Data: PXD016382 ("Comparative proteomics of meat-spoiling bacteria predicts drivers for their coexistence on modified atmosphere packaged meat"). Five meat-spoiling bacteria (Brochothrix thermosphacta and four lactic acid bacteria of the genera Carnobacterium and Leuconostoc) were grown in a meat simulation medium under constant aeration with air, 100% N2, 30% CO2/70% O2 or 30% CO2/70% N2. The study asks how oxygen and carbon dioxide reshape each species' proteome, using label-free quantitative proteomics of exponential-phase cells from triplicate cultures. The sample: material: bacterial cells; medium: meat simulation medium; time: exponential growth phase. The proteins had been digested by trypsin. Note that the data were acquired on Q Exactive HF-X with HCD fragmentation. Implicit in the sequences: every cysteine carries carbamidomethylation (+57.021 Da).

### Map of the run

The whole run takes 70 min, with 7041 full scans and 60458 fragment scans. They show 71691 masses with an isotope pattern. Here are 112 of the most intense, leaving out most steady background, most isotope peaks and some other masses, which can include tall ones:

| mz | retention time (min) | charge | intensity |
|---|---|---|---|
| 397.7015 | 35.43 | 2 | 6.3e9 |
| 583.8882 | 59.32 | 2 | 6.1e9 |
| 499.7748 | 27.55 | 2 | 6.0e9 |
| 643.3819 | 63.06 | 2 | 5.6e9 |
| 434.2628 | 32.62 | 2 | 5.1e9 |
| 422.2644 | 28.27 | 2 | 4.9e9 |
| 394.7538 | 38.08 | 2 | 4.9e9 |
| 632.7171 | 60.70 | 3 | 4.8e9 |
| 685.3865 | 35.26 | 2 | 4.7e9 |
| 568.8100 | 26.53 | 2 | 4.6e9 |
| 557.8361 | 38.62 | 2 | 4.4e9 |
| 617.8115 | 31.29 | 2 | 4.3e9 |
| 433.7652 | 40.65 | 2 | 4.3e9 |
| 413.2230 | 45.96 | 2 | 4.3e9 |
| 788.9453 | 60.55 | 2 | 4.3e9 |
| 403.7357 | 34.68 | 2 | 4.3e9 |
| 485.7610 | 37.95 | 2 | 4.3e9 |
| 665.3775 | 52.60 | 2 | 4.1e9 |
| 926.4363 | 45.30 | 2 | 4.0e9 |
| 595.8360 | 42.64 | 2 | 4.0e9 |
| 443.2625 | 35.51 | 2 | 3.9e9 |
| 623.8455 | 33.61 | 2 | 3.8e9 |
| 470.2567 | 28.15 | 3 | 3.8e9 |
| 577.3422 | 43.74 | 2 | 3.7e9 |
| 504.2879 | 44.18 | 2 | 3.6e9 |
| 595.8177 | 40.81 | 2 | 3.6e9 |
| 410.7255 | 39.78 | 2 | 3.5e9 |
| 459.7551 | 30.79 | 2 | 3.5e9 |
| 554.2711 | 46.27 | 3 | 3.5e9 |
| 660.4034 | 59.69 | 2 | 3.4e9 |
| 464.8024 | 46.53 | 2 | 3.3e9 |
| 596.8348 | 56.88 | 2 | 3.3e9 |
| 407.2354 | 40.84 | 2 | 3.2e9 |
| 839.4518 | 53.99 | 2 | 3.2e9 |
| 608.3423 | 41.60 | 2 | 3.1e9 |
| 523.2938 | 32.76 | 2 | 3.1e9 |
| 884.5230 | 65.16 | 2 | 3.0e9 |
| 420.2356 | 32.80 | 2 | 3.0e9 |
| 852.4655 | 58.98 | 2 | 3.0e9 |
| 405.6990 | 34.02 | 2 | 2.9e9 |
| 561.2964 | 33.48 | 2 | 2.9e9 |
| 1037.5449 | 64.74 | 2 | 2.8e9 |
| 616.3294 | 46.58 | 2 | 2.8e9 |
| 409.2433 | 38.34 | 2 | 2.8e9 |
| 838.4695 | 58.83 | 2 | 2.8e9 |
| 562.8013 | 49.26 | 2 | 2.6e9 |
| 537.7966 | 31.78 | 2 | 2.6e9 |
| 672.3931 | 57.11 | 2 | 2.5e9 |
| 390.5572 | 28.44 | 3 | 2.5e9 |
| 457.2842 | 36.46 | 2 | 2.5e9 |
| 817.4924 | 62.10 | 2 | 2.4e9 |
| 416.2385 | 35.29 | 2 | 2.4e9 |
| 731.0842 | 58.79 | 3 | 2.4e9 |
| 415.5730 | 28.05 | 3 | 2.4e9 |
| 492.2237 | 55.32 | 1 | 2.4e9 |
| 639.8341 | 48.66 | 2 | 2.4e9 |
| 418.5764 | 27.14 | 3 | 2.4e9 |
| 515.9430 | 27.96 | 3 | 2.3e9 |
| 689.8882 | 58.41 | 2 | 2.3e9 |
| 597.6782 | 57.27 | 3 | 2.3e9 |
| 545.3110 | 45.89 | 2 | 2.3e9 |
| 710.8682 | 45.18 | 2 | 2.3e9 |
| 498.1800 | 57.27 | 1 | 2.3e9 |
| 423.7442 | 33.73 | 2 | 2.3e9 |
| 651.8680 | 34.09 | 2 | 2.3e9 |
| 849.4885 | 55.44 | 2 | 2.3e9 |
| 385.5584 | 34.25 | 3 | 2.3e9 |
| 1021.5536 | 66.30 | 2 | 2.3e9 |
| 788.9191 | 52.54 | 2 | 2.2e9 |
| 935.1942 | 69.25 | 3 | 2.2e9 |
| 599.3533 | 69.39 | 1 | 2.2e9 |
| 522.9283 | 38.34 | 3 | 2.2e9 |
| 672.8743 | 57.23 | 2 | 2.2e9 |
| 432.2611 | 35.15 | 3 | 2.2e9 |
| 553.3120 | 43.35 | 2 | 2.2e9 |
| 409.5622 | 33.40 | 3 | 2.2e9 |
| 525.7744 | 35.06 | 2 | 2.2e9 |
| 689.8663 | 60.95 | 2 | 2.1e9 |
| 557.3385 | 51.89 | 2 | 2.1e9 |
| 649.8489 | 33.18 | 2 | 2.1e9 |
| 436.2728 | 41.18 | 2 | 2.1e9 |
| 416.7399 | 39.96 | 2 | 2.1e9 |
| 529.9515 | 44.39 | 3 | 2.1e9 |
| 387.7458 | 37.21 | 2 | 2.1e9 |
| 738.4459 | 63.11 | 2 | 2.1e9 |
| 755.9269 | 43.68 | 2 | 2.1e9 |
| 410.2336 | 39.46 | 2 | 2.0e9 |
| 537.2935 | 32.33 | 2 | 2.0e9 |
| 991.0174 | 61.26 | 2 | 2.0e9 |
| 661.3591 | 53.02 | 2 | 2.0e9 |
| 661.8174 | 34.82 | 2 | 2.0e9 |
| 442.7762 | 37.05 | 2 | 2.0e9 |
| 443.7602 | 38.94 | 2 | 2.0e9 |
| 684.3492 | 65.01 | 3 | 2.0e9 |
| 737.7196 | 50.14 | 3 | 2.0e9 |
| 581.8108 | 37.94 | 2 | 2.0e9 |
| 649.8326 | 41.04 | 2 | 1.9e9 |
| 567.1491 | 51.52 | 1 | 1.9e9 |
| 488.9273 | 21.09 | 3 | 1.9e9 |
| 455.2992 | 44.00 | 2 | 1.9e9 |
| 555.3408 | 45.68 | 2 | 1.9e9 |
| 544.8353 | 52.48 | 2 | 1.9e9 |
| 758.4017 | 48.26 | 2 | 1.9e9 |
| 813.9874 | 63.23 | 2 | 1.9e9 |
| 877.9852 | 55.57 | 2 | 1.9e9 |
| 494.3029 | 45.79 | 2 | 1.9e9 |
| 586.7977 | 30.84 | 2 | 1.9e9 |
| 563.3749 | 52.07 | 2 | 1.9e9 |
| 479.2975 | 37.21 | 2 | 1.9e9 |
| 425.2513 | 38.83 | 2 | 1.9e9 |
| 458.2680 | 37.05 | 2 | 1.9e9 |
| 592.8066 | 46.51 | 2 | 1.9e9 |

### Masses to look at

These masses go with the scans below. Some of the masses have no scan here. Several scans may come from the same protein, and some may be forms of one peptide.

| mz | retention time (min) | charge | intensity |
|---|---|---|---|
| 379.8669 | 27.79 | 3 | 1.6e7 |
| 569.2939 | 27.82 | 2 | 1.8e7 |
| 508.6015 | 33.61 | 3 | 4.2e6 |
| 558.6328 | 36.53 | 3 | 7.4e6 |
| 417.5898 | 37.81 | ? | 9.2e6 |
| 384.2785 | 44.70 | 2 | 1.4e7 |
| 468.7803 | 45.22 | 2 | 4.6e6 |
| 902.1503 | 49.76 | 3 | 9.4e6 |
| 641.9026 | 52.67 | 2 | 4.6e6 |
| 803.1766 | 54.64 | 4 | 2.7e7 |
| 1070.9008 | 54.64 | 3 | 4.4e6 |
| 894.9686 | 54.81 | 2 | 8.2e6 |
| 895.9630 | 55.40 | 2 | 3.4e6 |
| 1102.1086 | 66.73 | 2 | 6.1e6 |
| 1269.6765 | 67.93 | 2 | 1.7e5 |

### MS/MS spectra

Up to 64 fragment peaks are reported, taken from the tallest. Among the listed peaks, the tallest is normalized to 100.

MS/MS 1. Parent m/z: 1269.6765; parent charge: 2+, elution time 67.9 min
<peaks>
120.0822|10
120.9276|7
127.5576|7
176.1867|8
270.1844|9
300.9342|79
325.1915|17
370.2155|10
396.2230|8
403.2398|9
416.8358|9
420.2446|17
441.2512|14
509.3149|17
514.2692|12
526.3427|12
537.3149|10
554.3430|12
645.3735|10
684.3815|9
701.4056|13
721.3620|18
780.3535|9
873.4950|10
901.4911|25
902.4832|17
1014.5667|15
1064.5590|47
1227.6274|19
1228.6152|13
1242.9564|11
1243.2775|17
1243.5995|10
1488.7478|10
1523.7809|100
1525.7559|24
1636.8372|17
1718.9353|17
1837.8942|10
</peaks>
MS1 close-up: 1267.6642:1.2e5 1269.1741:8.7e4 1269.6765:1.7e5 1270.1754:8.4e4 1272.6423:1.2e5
Fragment assignments:
  721.3620 y6
  1064.5590 y9
  1227.6274 y10
  1523.7809 y13
  1636.8372 y14
  370.2155 b4
  441.2512 b5
  554.3430 b6
  701.4056 b7
  901.4911 b9
  1014.5667 b10
  537.3149 b6-NH3
  684.3815 b7-NH3
  526.3427 a6
  873.4950 a9
  403.2398 ALFA internal
  120.0822 Imm-F
Best match: ALGQALFAELPQAYPFVCLDSVK as its M+1 isotope (strong, 90%)

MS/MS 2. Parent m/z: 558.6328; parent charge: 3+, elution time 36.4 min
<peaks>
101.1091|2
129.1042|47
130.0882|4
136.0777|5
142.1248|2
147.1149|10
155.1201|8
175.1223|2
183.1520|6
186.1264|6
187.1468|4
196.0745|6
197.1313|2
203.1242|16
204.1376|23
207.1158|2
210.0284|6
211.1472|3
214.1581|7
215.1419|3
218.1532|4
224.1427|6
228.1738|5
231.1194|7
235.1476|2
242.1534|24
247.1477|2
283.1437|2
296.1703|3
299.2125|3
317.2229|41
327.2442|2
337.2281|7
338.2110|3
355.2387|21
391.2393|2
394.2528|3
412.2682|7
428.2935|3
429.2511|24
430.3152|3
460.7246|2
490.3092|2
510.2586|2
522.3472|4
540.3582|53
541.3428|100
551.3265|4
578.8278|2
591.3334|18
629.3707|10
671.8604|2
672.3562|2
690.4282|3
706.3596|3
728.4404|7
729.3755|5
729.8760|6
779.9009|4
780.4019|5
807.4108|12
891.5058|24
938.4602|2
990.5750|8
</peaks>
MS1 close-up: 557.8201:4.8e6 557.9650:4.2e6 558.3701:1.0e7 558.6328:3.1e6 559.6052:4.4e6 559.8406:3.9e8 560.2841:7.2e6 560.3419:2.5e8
Fragment assignments:
  147.1149 y1
  218.1532 y2
  428.2935 y4
  578.8278 y10++
  671.8604 y12++
  729.3755 y13++
  779.9009 y14++
  215.1419 b2
  129.1042 y1-H2O
  130.0882 y1-NH3
  197.1313 b2-H2O
  187.1468 a2
  101.1091 Imm-K
  672.3562 y12++ M+1
  729.8760 y13++ M+1
  780.4019 y14++ M+1
Best match: LTDADNRLESEPLAK as its M+2 isotope (strong, 90%)

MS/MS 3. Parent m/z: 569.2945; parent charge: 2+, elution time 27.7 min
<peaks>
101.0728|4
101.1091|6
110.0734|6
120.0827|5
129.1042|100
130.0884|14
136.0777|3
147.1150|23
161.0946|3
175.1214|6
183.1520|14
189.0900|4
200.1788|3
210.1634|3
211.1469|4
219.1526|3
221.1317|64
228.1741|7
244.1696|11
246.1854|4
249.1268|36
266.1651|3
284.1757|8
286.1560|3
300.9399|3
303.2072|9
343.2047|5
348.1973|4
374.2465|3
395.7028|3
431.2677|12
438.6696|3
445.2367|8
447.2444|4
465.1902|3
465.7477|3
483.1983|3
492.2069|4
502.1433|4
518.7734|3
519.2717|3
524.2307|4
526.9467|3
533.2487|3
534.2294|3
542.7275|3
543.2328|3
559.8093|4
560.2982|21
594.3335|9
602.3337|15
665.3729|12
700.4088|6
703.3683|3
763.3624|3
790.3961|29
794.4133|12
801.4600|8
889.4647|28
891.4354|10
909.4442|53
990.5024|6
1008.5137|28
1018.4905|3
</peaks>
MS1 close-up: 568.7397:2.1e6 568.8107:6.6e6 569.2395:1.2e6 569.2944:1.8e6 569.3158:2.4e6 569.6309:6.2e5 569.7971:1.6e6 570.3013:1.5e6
Fragment assignments:
  147.1150 y1
  284.1757 y2
  447.2444 y3
  703.3683 y5
  790.3961 y6
  395.7028 y6++
  889.4647 y7
  445.2367 y7++
  518.7734 y8++
  249.1268 b2
  348.1973 b3
  129.1042 y1-H2O
  130.0884 y1-NH3
  266.1651 y2-H2O
  221.1317 a2
  101.0728 Imm-Q
  101.1091 Imm-K
  110.0734 Imm-H
  120.0827 Imm-F
  136.0777 Imm-Y
  519.2717 y8++ M+1
Best match: TFVSQQYHK (very strong, 98%)
Apparently also in the isolation window: KVDEAYGAGVK (2+), giving b2 228.1741, y2 246.1854, y3 303.2072, b3 343.2047, y4 374.2465, y5 431.2677, y6 594.3335, y7 665.3729, y8 794.4133, b9 891.4354, y9 909.4442, b10 990.5024, y10 1008.5137

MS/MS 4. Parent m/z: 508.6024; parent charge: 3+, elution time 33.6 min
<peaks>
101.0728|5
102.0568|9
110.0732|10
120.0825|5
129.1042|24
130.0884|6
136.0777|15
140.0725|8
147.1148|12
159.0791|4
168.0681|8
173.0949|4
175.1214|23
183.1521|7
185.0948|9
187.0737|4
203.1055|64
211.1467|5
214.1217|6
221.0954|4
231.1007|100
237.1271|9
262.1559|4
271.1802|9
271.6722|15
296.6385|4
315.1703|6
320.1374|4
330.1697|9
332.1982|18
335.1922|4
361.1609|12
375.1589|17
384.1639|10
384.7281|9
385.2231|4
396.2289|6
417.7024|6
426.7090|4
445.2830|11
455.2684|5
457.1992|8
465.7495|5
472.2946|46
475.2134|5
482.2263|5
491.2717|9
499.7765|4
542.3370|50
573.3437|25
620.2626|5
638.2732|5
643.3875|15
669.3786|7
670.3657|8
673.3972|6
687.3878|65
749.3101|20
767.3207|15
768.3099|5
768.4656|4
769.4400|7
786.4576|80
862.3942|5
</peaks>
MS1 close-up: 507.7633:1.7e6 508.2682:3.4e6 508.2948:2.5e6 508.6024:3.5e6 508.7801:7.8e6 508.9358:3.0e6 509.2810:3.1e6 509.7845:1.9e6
Fragment assignments:
  147.1148 y1
  332.1982 y3
  445.2830 y4
  542.3370 y5
  271.6722 y5++
  643.3875 y6
  475.2134 b4
  638.2732 b5
  767.3207 b6
  384.1639 b6++
  129.1042 y1-H2O
  130.0884 y1-NH3
  315.1703 y3-NH3
  320.1374 b3-H2O
  457.1992 b4-H2O
  620.2626 b5-H2O
  749.3101 b6-H2O
  375.1589 b6-H2O++
  862.3942 b7-H2O
  482.2263 b8-H2O++
  102.0568 a1
  173.0949 a2
  396.2289 PLGQ internal
  101.0728 Imm-Q
  110.0732 Imm-H
  136.0777 Imm-Y
Best match: EAHHYEITPLGQK as its M+1 isotope (very strong, 99%)

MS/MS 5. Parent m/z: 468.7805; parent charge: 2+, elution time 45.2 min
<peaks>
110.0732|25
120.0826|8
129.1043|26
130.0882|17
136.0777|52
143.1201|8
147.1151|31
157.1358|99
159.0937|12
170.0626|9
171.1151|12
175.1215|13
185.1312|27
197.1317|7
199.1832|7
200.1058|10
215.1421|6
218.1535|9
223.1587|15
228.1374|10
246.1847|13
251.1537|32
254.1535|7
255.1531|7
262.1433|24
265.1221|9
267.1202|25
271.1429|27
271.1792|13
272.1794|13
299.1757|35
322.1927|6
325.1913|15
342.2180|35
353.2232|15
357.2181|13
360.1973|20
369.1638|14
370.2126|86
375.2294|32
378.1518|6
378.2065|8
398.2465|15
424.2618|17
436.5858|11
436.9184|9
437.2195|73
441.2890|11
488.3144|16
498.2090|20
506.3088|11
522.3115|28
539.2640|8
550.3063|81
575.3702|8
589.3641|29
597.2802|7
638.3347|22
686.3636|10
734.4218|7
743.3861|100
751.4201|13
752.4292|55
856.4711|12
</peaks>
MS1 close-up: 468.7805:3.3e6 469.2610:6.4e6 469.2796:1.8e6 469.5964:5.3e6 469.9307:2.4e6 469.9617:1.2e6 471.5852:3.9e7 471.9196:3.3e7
Fragment assignments:
  147.1151 y1
  262.1433 y2
  375.2294 y3
  488.3144 y4
  589.3641 y5
  752.4292 y6
  185.1312 b2
  129.1043 y1-H2O
  130.0882 y1-NH3
  357.2181 y3-H2O
  734.4218 y6-H2O
  157.1358 a2
  360.1973 LYT-H2O internal
  378.2065 LYT internal
  136.0777 Imm-Y
Best match: ALYTIIDK (very strong, 99%)

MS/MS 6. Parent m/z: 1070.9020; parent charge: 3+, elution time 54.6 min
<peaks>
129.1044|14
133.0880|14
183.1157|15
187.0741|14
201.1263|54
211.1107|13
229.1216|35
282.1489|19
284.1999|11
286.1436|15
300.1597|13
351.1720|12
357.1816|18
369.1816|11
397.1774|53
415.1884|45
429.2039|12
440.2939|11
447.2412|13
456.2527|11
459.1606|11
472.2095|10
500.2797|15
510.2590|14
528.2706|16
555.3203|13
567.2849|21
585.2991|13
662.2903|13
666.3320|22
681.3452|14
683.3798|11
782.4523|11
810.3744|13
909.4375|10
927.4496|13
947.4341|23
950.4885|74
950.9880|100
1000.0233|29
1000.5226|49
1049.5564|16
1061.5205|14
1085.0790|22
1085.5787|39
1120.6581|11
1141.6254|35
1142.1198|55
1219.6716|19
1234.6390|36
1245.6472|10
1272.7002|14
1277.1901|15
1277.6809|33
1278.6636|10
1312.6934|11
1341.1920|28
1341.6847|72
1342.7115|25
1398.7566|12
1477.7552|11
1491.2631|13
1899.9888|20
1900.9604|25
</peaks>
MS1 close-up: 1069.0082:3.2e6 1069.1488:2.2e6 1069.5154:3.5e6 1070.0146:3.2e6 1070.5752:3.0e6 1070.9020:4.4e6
Fragment assignments:
  447.2412 y3
  681.3452 y5
  1234.6390 y11
  950.4885 y16++
  1000.0233 y17++
  1049.5564 y18++
  1085.0790 y19++
  1141.6254 y20++
  1219.6716 y22++
  1277.1901 y23++
  1312.6934 y24++
  229.1216 b2
  300.1597 b3
  415.1884 b4
  528.2706 b5
  585.2991 b6
  927.4496 b10
  129.1044 y1-H2O
  211.1107 b2-H2O
  282.1489 b3-H2O
  397.1774 b4-H2O
  510.2590 b5-H2O
  567.2849 b6-H2O
  810.3744 b9-H2O
  909.4375 b10-H2O
  201.1263 a2
  500.2797 a5
  284.1999 VLA internal
  286.1436 VAN(+0.98) internal
  357.1816 AN(+0.98)LG internal
  666.3320 PYYNK internal
  950.9880 y16++ M+1
  1000.5226 y17++ M+1
  1085.5787 y19++ M+1
  1142.1198 y20++ M+1
  1277.6809 y23++ M+1
Best match: EVAN(+0.98)LGADGVLAVVPYYNKPSQAGIYAHYK as its M+2 isotope (strong, 90%)

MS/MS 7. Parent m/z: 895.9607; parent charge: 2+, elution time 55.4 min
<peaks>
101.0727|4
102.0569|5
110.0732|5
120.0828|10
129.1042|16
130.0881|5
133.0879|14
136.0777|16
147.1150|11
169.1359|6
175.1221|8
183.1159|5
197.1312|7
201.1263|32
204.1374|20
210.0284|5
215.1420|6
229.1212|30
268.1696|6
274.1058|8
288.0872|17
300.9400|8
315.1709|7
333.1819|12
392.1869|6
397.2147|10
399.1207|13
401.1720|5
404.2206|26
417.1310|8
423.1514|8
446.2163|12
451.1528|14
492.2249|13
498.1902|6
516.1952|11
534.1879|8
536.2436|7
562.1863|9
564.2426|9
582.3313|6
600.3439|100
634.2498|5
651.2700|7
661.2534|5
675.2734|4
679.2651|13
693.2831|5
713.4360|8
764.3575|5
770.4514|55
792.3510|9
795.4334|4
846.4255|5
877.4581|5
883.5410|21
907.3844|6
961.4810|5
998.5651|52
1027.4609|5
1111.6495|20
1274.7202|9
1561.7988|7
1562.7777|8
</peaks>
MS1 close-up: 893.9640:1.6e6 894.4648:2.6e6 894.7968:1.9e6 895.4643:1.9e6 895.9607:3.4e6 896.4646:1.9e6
Fragment assignments:
  147.1150 y1
  204.1374 y2
  333.1819 y3
  404.2206 y4
  600.3439 y6
  713.4360 y7
  770.4514 y8
  883.5410 y9
  998.5651 y10
  1111.6495 y11
  1274.7202 y12
  1561.7988 y15
  229.1212 b2
  401.1720 b4
  516.1952 b5
  679.2651 b6
  792.3510 b7
  907.3844 b8
  129.1042 y1-H2O
  130.0881 y1-NH3
  315.1709 y3-H2O
  582.3313 y6-H2O
  498.1902 b5-H2O
  661.2534 b6-H2O
  201.1263 a2
  651.2700 a6
  764.3575 a7
  169.1359 PV-CO internal
  197.1312 PV internal
  268.1696 GLP internal
  288.0872 N(+0.98)GD internal
  392.1869 DYI internal
  397.2147 PVAE internal
  417.1310 EN(+0.98)GD internal
  451.1528 N(+0.98)GDY internal
  102.0569 Imm-E
  136.0777 Imm-Y
Best match: VEN(+0.98)GDYIDIGLPVAEGK as its M+1 isotope (strong, 90%)

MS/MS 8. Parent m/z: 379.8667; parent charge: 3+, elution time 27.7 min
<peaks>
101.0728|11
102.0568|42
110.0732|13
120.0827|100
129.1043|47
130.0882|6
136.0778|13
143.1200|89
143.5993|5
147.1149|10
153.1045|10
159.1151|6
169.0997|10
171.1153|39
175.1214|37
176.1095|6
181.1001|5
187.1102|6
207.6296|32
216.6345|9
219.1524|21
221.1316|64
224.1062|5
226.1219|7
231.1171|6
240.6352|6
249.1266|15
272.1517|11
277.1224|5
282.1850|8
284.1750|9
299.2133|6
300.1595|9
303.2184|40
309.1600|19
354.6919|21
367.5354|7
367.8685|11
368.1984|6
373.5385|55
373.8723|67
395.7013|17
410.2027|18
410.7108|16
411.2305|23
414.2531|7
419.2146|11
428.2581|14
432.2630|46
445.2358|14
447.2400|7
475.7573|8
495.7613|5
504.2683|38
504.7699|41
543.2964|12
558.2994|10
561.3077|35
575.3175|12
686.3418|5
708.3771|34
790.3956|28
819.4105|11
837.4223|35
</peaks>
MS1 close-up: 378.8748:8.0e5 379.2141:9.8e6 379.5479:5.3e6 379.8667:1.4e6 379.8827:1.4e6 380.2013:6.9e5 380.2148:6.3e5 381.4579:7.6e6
The same neutral mass as scan 3, at another charge and at about the same time. Recurring here: that scan's b2, y1, y2, y3, y6, y6++ and y7++.
Fragment assignments:
  147.1149 y1
  284.1750 y2
  447.2400 y3
  790.3956 y6
  395.7013 y6++
  445.2358 y7++
  249.1266 b2
  129.1043 y1-H2O
  130.0882 y1-NH3
  231.1171 b2-H2O
  221.1316 a2
  101.0728 Imm-Q
  110.0732 Imm-H
  120.0827 Imm-F
  136.0778 Imm-Y
Best match: TFVSQQYHK (very strong, 99%)
Apparently also in the isolation window: KGIEFEEKR (3+), giving y1 175.1214, b3 299.2133, y2 303.2184, b4 428.2581, y3 432.2630, y4 561.3077, y5 708.3771, y6 837.4223

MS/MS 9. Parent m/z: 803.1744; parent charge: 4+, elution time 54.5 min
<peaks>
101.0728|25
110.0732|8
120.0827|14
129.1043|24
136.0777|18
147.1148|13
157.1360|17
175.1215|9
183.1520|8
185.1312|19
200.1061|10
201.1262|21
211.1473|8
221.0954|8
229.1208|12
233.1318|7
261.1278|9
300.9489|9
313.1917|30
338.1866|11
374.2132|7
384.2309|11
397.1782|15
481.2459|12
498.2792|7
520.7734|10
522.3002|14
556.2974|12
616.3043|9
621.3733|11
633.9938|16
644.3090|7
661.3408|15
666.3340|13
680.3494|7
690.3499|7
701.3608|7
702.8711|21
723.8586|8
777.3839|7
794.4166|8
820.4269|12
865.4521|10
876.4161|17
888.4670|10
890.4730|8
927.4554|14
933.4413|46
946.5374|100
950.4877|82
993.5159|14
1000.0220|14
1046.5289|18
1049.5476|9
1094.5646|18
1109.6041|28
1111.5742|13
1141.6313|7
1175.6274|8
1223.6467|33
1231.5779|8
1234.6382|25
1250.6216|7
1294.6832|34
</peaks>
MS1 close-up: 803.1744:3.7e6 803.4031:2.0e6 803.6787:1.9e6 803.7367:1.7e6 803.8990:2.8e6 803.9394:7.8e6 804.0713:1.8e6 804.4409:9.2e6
Fragment assignments:
  147.1148 y1
  1234.6382 y11
  820.4269 y14++
  950.4877 y16++
  633.9938 y16+++
  1000.0220 y17++
  1049.5476 y18++
  229.1208 b2
  927.4554 b10
  1111.5742 b12
  129.1043 y1-H2O
  397.1782 b4-H2O
  201.1262 a2
  313.1917 KPS internal
  666.3340 PYYNK internal
  101.0728 Imm-Q
  110.0732 Imm-H
  136.0777 Imm-Y
Best match: EVADLGADGVLAVVPYYNKPSQAGIYAHYK as its M+1 isotope (moderate, 65%) or EVAN(+0.98)LGADGVLAVVPYYNKPSQAGIYAHYK as its M+1 isotope (very weak, 25%)

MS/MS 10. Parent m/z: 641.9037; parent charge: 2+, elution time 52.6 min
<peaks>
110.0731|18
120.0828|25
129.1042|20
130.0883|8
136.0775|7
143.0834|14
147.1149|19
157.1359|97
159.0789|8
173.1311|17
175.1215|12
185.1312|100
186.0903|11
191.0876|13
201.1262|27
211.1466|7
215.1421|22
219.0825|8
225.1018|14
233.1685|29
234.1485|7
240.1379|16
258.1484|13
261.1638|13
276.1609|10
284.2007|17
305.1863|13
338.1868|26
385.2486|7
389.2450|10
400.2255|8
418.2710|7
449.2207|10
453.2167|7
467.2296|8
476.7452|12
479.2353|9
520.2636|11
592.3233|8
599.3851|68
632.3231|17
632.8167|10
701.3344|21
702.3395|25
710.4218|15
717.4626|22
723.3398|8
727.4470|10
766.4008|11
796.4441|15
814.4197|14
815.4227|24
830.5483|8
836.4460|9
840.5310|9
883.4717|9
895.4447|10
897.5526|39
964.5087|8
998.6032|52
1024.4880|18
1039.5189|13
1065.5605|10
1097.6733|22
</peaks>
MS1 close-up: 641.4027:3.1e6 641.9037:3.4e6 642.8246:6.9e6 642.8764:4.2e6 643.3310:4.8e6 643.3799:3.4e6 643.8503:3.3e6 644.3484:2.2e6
Fragment assignments:
  147.1149 y1
  276.1609 y2
  389.2450 y3
  599.3851 y5
  727.4470 y6
  840.5310 y7
  897.5526 y8
  998.6032 y9
  1097.6733 y10
  185.1312 b2
  284.2007 b3
  385.2486 b4
  129.1042 y1-H2O
  130.0883 y1-NH3
  258.1484 y2-H2O
  710.4218 y6-NH3
  157.1359 a2
  159.0789 TG internal
  173.1311 VT-CO internal
  201.1262 VT internal
  211.1466 PL internal
  400.2255 TGLQ internal
Best match: AIVTGLQPLIEK as its M+1 isotope (very strong, 99%)

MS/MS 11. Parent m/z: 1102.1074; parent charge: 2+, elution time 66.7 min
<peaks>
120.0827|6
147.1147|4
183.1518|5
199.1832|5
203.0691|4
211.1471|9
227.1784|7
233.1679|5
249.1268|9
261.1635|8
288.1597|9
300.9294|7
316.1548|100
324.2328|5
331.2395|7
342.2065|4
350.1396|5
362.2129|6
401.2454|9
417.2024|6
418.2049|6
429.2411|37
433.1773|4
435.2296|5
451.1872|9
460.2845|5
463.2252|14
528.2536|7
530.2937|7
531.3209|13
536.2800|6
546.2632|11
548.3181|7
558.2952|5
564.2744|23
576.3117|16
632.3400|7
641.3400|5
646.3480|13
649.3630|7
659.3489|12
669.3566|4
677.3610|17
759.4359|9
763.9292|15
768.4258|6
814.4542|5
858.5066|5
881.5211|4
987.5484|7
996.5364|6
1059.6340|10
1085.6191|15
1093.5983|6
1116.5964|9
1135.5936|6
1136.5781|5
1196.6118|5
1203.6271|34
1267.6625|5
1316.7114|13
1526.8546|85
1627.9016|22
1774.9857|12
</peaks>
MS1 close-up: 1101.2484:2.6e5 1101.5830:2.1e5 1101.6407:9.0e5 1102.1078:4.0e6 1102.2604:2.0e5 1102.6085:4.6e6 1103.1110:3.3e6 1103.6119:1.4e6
Fragment assignments:
  147.1147 y1
  331.2395 y3
  460.2845 y4
  531.3209 y5
  646.3480 y6
  759.4359 y7
  858.5066 y8
  987.5484 y9
  1116.5964 y10
  1203.6271 y11
  1316.7114 y12
  1526.8546 y14
  763.9292 y14++
  1627.9016 y15
  814.4542 y15++
  1774.9857 y16
  203.0691 b2
  316.1548 b3
  429.2411 b4
  576.3117 b5
  677.3610 b6
  558.2952 b5-H2O
  659.3489 b6-H2O
  288.1597 a3
  401.2454 a4
  548.3181 a5
  649.3630 a6
  1093.5983 prec-NH3++
  183.1518 PL-CO internal
  199.1832 II-CO internal
  211.1471 PL internal
  227.1784 II internal
  233.1679 IF-CO internal
  249.1268 FT internal
  261.1635 IF internal
  324.2328 PLL internal
  342.2065 DII internal
  362.2129 IFT internal
  669.3566 PLLSEE internal
  120.0827 Imm-F
Best match: SDIIFTPLLSEEVIDAEAIK (very strong, 99%)

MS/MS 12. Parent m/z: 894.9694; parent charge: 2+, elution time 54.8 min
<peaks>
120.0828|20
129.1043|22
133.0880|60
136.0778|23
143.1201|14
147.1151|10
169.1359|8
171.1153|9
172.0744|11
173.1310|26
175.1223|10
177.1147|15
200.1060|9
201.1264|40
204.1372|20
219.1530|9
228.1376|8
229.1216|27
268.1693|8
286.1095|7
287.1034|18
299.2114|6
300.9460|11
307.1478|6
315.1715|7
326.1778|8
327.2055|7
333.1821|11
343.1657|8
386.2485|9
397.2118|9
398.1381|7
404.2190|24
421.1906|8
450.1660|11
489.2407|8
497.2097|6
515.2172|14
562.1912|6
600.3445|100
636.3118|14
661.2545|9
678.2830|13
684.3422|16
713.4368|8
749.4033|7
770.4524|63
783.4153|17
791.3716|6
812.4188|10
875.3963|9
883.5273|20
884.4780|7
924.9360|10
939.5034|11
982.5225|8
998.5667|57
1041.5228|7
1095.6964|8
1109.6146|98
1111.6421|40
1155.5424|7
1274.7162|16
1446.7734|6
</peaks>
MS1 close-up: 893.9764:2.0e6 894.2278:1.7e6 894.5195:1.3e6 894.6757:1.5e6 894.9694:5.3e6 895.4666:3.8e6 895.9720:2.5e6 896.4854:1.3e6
Fragment assignments:
  147.1151 y1
  204.1372 y2
  333.1821 y3
  404.2190 y4
  600.3445 y6
  713.4368 y7
  770.4524 y8
  998.5667 y10
  1111.6421 y11
  1274.7162 y12
  1446.7734 y14
  229.1216 b2
  343.1657 b3
  515.2172 b5
  678.2830 b6
  791.3716 b7
  129.1043 y1-H2O
  497.2097 b5-H2O
  661.2545 b6-NH3
  201.1264 a2
  315.1715 a3
  143.1201 IG-CO internal
  171.1153 IG internal
  172.0744 NG internal
  268.1693 GLP internal
  287.1034 NGD internal
  397.2118 PVAE internal
  450.1660 NGDY internal
  136.0778 Imm-Y
Best match: VENGDYIDIGLPVAEGK (very strong, 99%)

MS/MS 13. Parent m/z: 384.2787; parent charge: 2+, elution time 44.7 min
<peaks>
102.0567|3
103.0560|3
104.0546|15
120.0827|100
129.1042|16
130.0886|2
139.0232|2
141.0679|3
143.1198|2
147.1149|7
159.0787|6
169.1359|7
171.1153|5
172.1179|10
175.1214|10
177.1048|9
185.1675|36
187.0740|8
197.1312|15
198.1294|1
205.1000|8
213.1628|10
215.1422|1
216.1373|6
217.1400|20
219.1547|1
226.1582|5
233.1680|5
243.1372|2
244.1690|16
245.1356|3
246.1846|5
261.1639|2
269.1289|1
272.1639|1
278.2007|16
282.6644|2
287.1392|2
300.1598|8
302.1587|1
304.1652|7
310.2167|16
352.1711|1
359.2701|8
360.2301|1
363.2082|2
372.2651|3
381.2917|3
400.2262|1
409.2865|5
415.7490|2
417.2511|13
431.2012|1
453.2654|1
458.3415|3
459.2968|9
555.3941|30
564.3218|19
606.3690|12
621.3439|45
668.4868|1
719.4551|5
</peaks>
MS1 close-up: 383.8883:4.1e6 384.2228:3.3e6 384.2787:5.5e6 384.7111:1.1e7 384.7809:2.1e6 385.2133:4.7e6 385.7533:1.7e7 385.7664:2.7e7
Fragment assignments:
  147.1149 y1
  246.1846 y2
  359.2701 y3
  458.3415 y4
  555.3941 y5
  278.2007 y5++
  213.1628 b2
  310.2167 b3
  409.2865 b4
  129.1042 y1-H2O
  130.0886 y1-NH3
  185.1675 a2
  381.2917 a4
Best match: VLPVIVK (strong, 95%)
Apparently also in the isolation window: MLGELFSKPK (3+), giving y2 244.1690, b2 245.1356, b3 302.1587, y3 372.2651, b4 431.2012, y4 459.2968, y5 606.3690, y6 719.4551

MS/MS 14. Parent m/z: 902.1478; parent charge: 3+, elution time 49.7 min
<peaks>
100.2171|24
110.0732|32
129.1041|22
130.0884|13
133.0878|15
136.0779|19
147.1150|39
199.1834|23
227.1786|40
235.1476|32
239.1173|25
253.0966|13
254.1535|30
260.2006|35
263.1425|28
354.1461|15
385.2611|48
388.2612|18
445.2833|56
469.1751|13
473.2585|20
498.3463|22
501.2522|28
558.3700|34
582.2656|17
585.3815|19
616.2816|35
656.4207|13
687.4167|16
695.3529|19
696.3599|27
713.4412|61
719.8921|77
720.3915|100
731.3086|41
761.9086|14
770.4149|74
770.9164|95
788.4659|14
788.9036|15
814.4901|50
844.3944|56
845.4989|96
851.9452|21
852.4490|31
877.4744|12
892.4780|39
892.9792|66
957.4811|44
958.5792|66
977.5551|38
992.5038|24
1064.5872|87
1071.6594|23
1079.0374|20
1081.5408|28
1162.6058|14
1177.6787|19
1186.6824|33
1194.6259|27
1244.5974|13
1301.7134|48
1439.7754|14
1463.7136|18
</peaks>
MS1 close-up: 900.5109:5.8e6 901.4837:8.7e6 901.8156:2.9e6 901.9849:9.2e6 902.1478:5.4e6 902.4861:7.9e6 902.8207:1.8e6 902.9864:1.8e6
Fragment assignments:
  385.2611 y3
  498.3463 y4
  585.3815 y5
  656.4207 y6
  713.4412 y7
  814.4901 y8
  977.5551 y9
  1064.5872 y10
  1177.6787 y11
  1081.5408 b12
  1194.6259 b13
  254.1535 b3-H2O
  110.0732 Imm-H
  136.0779 Imm-Y
Best match: ATVVGAGSHTAEISGSTISYTGASLPLR as its M+1 isotope (strong, 90%)

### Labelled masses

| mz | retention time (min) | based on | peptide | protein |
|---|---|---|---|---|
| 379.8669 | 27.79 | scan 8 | TFVSQQYHK | eutA |
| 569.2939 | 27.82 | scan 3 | TFVSQQYHK | eutA |
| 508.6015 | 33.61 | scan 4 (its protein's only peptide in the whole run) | EAHHYEITPLGQK as its M+1 isotope | Putative transcriptional regulator (A0A2X0R2D9) (rests on one peptide) |
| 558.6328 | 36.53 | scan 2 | LTDADNRLESEPLAK as its M+2 isotope | eutA |
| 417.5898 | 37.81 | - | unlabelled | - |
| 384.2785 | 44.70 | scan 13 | VLPVIVK | eutA |
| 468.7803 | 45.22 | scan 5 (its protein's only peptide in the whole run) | ALYTIIDK | Ferredoxin (A0A1D2JSJ8) (rests on one peptide) |
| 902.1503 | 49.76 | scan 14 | ATVVGAGSHTAEISGSTISYTGASLPLR as its M+1 isotope | eutA |
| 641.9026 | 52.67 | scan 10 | AIVTGLQPLIEK as its M+1 isotope | eutA |
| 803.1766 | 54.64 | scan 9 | EVADLGADGVLAVVPYYNKPSQAGIYAHYK as its M+1 isotope (uncertain) | - |
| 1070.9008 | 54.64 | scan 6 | EVAN(+0.98)LGADGVLAVVPYYNKPSQAGIYAHYK as its M+2 isotope | dapA |
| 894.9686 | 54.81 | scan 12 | VENGDYIDIGLPVAEGK | eutA |
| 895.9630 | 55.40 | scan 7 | VEN(+0.98)GDYIDIGLPVAEGK as its M+1 isotope | eutA |
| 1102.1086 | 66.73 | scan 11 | SDIIFTPLLSEEVIDAEAIK | eutA |
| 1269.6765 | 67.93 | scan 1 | ALGQALFAELPQAYPFVCLDSVK as its M+1 isotope | eutA |

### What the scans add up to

- Scans 1, 2, 3, 7, 8, 10, 11, 12, 13 and 14: 8 peptides of Ethanolamine reactivating factor for ammonia lyase eutBC (eutA, A0A2X0QHV2). These scans cover residues 49-77, 312-339, 346-360, 399-410 and 425-471 of its 476 residues.